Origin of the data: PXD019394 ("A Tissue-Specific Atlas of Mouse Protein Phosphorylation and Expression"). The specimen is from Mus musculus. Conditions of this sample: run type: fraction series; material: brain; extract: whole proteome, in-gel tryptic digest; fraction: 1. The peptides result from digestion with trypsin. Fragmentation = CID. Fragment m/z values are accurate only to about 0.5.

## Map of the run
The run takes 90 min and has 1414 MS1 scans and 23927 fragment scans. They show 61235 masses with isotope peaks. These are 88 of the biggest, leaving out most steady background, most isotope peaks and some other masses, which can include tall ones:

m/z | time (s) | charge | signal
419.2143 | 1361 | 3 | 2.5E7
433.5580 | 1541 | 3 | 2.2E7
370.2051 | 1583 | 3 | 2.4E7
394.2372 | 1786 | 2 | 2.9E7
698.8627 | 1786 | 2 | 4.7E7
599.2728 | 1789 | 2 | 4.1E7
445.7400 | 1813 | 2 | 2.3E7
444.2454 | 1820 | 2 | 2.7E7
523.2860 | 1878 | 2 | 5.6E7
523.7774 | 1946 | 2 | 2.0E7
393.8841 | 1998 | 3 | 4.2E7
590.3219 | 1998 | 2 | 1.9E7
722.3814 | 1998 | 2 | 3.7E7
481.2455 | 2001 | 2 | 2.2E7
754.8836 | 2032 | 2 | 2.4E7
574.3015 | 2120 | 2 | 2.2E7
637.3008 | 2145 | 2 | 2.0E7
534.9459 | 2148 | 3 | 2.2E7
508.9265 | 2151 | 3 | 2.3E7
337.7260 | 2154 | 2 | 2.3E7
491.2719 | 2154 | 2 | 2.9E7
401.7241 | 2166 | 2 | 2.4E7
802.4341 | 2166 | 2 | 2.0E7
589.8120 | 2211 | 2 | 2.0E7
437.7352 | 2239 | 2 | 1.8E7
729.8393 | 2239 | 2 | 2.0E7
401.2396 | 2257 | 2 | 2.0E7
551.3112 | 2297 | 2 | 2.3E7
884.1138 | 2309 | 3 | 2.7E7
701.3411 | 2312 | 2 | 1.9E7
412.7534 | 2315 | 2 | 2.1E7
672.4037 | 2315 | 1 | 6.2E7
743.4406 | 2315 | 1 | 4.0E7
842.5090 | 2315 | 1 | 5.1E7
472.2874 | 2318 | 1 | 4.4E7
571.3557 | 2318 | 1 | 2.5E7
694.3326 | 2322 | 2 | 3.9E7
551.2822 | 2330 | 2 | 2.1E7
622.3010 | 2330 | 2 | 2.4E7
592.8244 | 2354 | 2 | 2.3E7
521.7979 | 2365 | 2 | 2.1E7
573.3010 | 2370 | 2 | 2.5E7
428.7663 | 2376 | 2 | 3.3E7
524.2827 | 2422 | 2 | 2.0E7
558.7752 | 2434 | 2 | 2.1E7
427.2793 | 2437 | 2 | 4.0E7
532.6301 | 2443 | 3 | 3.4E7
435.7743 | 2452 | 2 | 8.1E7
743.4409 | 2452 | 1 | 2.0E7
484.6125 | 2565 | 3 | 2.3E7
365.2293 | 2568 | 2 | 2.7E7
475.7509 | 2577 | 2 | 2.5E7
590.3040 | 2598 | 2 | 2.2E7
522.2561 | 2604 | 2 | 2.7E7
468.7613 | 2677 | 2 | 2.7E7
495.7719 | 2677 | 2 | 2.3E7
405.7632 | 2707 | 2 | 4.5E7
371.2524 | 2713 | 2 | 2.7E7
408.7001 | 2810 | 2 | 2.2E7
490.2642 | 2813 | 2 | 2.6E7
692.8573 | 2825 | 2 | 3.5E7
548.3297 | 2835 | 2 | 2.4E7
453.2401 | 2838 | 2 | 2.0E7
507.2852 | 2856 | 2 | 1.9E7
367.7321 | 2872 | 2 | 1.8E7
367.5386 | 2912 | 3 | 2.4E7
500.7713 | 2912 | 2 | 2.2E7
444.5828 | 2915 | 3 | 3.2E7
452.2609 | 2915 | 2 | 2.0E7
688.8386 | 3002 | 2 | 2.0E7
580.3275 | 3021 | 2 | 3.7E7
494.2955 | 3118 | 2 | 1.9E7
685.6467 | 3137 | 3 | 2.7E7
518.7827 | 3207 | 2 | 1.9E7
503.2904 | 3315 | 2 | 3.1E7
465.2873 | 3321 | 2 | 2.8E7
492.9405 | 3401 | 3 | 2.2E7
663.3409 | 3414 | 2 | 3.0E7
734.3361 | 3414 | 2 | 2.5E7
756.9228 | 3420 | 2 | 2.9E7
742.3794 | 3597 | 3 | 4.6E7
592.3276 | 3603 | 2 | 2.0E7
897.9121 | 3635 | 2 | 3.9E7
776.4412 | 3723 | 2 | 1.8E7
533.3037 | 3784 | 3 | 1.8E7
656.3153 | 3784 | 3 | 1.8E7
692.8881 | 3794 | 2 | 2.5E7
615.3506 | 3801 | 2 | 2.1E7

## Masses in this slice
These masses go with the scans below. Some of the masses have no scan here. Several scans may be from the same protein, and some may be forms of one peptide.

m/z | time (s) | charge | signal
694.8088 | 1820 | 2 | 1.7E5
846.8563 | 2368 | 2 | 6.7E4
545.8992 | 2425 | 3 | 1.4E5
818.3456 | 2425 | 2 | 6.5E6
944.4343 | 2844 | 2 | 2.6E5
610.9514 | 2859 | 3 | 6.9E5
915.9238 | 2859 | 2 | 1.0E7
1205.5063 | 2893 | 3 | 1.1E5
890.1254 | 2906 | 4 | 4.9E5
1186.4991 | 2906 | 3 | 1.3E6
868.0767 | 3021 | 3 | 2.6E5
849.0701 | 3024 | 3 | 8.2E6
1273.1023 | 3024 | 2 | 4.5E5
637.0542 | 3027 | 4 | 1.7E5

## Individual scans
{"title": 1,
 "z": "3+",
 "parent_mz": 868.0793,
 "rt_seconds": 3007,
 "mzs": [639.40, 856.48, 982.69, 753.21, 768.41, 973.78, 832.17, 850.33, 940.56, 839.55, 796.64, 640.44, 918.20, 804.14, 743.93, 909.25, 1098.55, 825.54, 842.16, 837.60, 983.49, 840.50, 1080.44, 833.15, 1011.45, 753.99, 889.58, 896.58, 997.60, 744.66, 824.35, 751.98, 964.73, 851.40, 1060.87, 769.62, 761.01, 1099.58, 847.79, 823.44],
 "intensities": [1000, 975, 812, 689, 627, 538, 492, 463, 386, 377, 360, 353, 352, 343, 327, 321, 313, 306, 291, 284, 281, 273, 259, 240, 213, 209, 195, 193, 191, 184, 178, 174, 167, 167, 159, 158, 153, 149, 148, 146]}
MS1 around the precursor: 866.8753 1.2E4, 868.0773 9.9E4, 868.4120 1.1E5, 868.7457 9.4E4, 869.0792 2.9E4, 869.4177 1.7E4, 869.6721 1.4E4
Peaks accounted for: 639.40 y5, 640.44 y5+i, 751.98 b15-18^2, 753.21 y14^2, 761.01 b15^2, 768.41 y6, 796.64 y15^2 or b16^2, 832.17 b17^2, 837.60 b8, 839.55 y7, 918.20 b19^2, 940.56 y8, 982.69 b20^2, 1011.45 b10 or y9, 1080.44 b11-18, 1098.55 b11, 1099.58 b11+i
Best candidate: E[Carbamidomethyl]TAAAHQASSSPPIDAATAEPYGFR - 0.15 / ETAAAH[Carbamidomethyl]QASSSPPIDAATAEPYGFR - 0.10
The site of the modification is ambiguous.

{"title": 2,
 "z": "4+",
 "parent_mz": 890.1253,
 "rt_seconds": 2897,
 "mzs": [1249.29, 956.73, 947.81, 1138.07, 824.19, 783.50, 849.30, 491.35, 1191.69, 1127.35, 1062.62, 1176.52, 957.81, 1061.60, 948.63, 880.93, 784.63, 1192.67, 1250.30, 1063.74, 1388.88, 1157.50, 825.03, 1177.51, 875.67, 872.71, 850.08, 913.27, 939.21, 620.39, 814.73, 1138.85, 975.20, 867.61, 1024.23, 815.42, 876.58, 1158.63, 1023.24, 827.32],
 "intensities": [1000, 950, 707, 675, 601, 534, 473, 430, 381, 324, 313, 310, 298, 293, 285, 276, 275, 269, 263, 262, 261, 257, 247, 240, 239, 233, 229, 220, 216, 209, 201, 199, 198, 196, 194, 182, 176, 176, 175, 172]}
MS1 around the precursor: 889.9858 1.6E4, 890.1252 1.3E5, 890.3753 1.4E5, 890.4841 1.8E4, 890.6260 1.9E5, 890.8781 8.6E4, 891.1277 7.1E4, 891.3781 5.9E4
Peaks accounted for: 491.35 y4, 620.39 y5, 783.50 y6, 784.63 y6+i, 824.19 y13^2, 849.30 b15^2, 867.61 y14^2, 875.67 b16-18^2, 913.27 b17^2, 956.73 b18^2, 1024.23 y18^2, 1061.60 y8, 1062.62 b20^2, 1127.35 b21^2, 1157.50 b10, 1158.63 b10+i, 1176.52 y9, 1177.51 y9+i, 1191.69 b22^2, 1249.29 b23^2
Best candidate: TPGDFNYAYQKPENAAGSPDEEDYDYESQEK - 0.90

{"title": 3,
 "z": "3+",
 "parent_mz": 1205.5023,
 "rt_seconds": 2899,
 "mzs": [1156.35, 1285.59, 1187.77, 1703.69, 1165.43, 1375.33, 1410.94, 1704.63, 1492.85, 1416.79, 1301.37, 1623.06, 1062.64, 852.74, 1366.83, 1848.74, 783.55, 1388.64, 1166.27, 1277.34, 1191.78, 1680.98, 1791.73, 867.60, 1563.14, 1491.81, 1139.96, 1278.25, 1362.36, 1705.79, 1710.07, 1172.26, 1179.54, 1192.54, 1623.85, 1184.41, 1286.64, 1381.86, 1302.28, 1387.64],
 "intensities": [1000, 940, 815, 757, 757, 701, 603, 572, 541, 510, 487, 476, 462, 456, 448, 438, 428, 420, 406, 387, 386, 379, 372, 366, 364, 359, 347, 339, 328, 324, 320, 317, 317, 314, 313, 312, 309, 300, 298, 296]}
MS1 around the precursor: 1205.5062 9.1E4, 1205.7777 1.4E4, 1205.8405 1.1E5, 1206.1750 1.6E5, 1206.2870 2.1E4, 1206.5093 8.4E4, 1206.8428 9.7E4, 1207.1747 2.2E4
Peaks accounted for: 783.55 y6, 1062.64 b20^2, 1165.43 y20^2, 1191.78 b22^2, 1285.59 b11, 1286.64 b11+i, 1362.36 y10, 1375.33 y23^2, 1410.94 y24^2, 1416.79 b25^2, 1623.06 y27^2, 1703.69 y13, 1704.63 y13+i
Best candidate: TPGDFNYAYQKPENAAGSPDEED[Carbamidomethyl]YDYESQEK - 0.15 / TPGDFNYAYQKPENAAGSPDEE[Carbamidomethyl]DYDYESQEK - 0.05 / TPGDFNYAYQKPENAAGSPDEEDYD[Carbamidomethyl]YESQEK - 0.05
The site of the modification is ambiguous.

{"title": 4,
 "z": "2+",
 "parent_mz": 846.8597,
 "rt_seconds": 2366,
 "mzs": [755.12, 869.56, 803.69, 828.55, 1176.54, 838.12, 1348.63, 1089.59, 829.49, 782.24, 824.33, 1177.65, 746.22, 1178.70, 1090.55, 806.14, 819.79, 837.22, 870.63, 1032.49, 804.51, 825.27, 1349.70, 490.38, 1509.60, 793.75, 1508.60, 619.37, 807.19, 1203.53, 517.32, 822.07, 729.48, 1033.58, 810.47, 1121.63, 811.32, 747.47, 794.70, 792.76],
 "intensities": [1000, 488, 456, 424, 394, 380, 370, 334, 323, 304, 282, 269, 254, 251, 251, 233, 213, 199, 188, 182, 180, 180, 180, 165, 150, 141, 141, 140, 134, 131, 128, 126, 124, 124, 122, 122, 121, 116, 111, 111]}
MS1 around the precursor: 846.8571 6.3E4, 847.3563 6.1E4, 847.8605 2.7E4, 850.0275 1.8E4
Peaks accounted for: 490.38 y4, 619.37 y5, 755.12 y12^2, 782.24 y6, 803.69 y13^2, 824.33 b7, 825.27 b7+i, 838.12 prec-18^2, 869.56 y7, 870.63 y7+i, 1032.49 y8, 1033.58 y8+i, 1089.59 y9, 1090.55 y9+i, 1176.54 y10, 1177.65 y10+i, 1203.53 b10, 1348.63 y11, 1349.70 y11+i, 1508.60 y12, 1509.60 y12+i
Best candidate: SPC[Carbamidomethyl]D[Carbamidomethyl]SGYSYETIEK - 0.90

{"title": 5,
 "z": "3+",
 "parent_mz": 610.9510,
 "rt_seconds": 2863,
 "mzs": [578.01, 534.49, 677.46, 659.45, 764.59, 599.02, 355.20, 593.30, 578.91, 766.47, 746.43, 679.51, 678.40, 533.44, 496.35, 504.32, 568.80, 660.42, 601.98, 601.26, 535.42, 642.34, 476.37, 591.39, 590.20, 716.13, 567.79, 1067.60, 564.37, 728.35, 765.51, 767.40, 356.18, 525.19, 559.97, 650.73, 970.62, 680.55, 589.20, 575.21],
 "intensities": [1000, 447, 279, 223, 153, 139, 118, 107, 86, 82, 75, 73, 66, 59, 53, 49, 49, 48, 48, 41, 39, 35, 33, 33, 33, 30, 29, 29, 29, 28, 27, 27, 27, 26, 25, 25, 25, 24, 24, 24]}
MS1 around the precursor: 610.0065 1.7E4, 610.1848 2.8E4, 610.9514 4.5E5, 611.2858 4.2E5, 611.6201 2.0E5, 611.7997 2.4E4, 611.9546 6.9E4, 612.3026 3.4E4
Peaks accounted for: 496.35 b5-18, 533.44 b10^2, 534.49 y11^2, 564.37 y6, 578.01 y12^2, 659.45 y13^2 or b6-18, 677.46 b6, 678.40 b6+i, 679.51 y7, 680.55 y7+i, 716.13 y14^2, 746.43 b7-18, 764.59 y15^2 or b7, 766.47 y8, 767.40 y8+i, 970.62 y10, 1067.60 y11
Best candidate: ESSPLYSPGFSDSTSAAK - 0.90

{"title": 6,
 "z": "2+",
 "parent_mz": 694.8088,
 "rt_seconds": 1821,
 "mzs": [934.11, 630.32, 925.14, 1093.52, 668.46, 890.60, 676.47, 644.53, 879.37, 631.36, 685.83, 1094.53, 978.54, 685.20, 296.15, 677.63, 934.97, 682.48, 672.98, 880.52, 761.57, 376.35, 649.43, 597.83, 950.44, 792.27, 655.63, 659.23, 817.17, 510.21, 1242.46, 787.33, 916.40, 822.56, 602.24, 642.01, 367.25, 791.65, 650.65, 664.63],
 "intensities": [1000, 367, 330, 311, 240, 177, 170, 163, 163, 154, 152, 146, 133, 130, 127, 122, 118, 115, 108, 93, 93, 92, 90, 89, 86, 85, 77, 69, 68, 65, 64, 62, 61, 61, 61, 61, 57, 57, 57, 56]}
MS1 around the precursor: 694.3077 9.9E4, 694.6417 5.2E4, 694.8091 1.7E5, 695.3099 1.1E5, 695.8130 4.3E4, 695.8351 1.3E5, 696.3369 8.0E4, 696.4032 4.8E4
Peaks accounted for: 296.15 b2, 510.21 b4, 602.24 y4, 644.53 y10^2, 685.83 prec-18^2, 787.33 b7, 822.56 y6, 879.37 y7, 880.52 y7+i, 950.44 b8, 978.54 y8, 1093.52 y9, 1094.53 y9+i, 1242.46 b10
Best candidate: TH[Carbamidomethyl]DVGGYYYEK - 0.70

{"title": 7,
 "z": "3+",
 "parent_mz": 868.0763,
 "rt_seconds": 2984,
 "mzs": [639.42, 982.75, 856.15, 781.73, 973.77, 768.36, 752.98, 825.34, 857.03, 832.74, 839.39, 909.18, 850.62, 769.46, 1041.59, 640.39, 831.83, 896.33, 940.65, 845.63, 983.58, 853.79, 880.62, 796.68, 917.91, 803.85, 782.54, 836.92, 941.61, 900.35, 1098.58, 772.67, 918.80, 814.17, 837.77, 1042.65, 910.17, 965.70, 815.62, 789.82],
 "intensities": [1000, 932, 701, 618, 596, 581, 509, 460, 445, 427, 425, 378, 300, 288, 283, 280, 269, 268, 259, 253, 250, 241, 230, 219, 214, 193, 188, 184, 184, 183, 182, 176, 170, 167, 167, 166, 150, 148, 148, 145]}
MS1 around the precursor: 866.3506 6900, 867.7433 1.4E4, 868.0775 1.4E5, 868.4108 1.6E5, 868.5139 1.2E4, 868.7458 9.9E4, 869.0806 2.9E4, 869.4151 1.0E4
Peaks accounted for: 639.42 y5, 640.39 y5+i, 768.36 y6, 769.46 y6+i, 781.73 y14^2, 796.68 b16^2, 825.34 y15^2 or y24^3, 831.83 b17^2, 839.39 y7, 917.91 b19^2, 940.65 y8, 941.61 y8+i, 982.75 b20^2, 1041.59 b11, 1042.65 b11+i
Best candidate: ETAAAHQASSSPPID[Carbamidomethyl]AATAEPYGFR - 0.10 / ETAAAH[Carbamidomethyl]QASSSPPIDAATAEPYGFR - 0.10 / E[Carbamidomethyl]TAAAHQASSSPPIDAATAEPYGFR - 0.05 / [Carbamidomethyl]-ETAAAHQASSSPPIDAATAEPYGFR - 0.05
The site of the modification is ambiguous.

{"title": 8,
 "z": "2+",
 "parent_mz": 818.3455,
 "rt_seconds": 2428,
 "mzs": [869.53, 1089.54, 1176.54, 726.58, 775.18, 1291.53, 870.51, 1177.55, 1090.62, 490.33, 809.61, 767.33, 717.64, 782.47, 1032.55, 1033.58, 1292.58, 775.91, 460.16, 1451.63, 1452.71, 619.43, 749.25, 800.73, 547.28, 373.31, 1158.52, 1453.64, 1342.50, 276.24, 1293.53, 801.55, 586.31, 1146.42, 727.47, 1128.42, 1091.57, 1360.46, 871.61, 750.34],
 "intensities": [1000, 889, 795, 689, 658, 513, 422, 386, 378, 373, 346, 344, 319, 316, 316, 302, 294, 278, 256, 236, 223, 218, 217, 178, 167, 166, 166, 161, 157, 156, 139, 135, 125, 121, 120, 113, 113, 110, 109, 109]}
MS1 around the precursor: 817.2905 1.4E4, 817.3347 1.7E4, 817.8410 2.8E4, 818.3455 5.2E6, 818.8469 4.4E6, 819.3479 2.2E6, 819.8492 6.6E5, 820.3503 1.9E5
Compared with scan 4, the neutral mass is about 57.03 Da lighter. Recurring here: scan 4's y4, y5, y6, y7, y8, y9 and y10. Shifted by that mass, divided by the ion's charge: that scan's b7 to 767.33, b10 to 1146.42, y11 to 1291.53, y12 to 1451.63, y12^2 to 726.58.
Peaks accounted for: 276.24 y2, 460.16 b4, 490.33 y4, 547.28 b5, 586.31 b6-18, 619.43 y5, 726.58 y12^2, 749.25 b7-18, 750.34 b7-18+i, 767.33 b7, 775.18 y13^2, 782.47 y6, 809.61 prec-18^2, 869.53 y7, 870.51 y7+i, 1032.55 y8, 1089.54 y9, 1090.62 y9+i, 1128.42 b10-18, 1146.42 b10, 1158.52 y10-18, 1176.54 y10, 1177.55 y10+i, 1291.53 y11, 1292.58 y11+i, 1342.50 b12-18, 1360.46 b12, 1451.63 y12, 1452.71 y12+i
Best candidate: SPC[Carbamidomethyl]DSGYSYETIEK - 0.99

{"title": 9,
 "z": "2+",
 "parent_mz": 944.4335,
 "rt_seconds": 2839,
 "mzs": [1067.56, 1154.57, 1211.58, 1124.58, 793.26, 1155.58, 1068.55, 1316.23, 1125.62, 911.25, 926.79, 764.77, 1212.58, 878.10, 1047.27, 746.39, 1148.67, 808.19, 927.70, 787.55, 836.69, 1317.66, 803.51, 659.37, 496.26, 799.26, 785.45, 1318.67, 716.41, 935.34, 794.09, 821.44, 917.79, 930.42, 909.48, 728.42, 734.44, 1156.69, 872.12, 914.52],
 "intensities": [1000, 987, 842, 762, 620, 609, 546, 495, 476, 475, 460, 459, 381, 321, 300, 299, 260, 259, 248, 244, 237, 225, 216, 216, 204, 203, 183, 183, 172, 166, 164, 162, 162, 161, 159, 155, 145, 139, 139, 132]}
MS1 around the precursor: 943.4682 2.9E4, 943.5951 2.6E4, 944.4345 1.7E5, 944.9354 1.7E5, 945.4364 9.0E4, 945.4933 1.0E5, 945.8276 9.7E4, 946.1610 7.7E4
Peaks accounted for: no ion series assigned
Best candidate: none found

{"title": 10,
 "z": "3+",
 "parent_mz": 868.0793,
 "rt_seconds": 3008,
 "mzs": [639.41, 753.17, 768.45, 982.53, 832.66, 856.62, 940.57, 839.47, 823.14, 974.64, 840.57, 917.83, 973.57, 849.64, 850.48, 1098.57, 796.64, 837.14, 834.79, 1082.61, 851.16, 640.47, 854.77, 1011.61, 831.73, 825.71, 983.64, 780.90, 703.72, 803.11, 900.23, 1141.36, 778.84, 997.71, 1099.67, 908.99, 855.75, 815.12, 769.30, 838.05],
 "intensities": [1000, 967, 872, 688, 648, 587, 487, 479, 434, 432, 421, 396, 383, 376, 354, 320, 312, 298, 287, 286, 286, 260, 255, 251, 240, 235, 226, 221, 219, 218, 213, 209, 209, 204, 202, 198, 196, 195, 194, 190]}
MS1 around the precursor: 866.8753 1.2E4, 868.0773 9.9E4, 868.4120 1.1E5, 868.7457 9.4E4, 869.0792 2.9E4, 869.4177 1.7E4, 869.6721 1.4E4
Peaks accounted for: 639.41 y5, 640.47 y5+i, 753.17 y14^2, 768.45 y6, 769.30 y6+i, 796.64 y15^2 or b16^2, 839.47 y7, 908.99 b19-18^2, 917.83 b19^2, 940.57 y8, 982.53 b20^2, 1011.61 y9, 1082.61 y10, 1098.57 b11, 1099.67 b11+i, 1141.36 b23^2
Best candidate: ETAAAH[Carbamidomethyl]QASSSPPIDAATAEPYGFR - 0.10 / E[Carbamidomethyl]TAAAHQASSSPPIDAATAEPYGFR - 0.05 / ETAAAHQASSSPPID[Carbamidomethyl]AATAEPYGFR - 0.05
The site of the modification is ambiguous.

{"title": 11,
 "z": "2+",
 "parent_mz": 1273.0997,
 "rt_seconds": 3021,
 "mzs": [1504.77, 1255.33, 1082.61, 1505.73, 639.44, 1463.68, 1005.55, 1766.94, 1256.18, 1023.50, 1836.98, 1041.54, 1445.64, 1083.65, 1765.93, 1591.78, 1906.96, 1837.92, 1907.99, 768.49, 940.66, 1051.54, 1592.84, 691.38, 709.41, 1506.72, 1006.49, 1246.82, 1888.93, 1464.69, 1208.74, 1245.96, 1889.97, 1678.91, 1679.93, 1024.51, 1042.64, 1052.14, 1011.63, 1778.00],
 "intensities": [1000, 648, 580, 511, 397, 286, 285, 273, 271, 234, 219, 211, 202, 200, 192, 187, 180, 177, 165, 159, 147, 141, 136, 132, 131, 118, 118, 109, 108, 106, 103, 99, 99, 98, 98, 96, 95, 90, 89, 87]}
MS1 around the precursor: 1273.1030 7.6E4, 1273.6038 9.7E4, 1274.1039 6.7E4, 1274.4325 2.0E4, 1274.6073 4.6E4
Peaks accounted for: 639.44 y5, 691.38 b7-18, 709.41 b7, 768.49 y6, 940.66 y8, 1011.63 y9, 1023.50 b11-18, 1041.54 b11, 1042.64 b11+i, 1051.54 y20^2, 1082.61 y10, 1083.65 y10+i, 1208.74 y24^2, 1463.68 b15, 1464.69 b15+i, 1504.77 y14, 1505.73 y14+i, 1591.78 y15, 1592.84 y15+i, 1678.91 y16, 1679.93 y16+i, 1765.93 y17, 1778.00 b19, 1836.98 y18, 1837.92 y18+i, 1888.93 b20-18, 1906.96 b20, 1907.99 b20+i
Best candidate: ETAAAHQASSSPPIDAATAEPYGFR - 0.99

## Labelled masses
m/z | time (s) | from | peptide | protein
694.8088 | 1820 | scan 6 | TH[Carbamidomethyl]DVGGYYYEK (uncertain) | Map1b, if the peptide is right
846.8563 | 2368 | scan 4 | SPC[Carbamidomethyl]D[Carbamidomethyl]SGYSYETIEK | Map1b
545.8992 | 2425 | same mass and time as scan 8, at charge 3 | SPC[Carbamidomethyl]DSGYSYETIEK | Map1b
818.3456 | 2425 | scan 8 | SPC[Carbamidomethyl]DSGYSYETIEK | Map1b
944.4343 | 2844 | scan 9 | unlabelled | -
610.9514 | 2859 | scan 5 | ESSPLYSPGFSDSTSAAK | Map1b
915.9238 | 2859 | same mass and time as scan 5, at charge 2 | ESSPLYSPGFSDSTSAAK | Map1b
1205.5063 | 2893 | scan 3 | TPGDFNYAYQKPENAAGSPDEED[Carbamidomethyl]YDYESQEK (only a guess) | Map1b, if the peptide is right
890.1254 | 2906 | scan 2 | TPGDFNYAYQKPENAAGSPDEEDYDYESQEK | Map1b
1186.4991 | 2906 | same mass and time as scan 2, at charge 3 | TPGDFNYAYQKPENAAGSPDEEDYDYESQEK | Map1b
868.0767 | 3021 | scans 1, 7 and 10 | E[Carbamidomethyl]TAAAHQASSSPPIDAATAEPYGFR (only a guess) | Map1b, if the peptide is right
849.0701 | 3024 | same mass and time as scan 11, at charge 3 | ETAAAHQASSSPPIDAATAEPYGFR | Map1b
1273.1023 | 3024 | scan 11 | ETAAAHQASSSPPIDAATAEPYGFR | Map1b
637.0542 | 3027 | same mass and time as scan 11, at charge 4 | ETAAAHQASSSPPIDAATAEPYGFR | Map1b

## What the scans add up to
- Scans 2, 4, 5, 8 and 11: 4 peptides of Microtubule-associated protein 1B (Map1b, P14873). These scans cover residues 1787-1829, 1860-1890 and 1911-1924 of its 2464 residues. Scans 1, 3, 6, 7 and 10 may belong here too.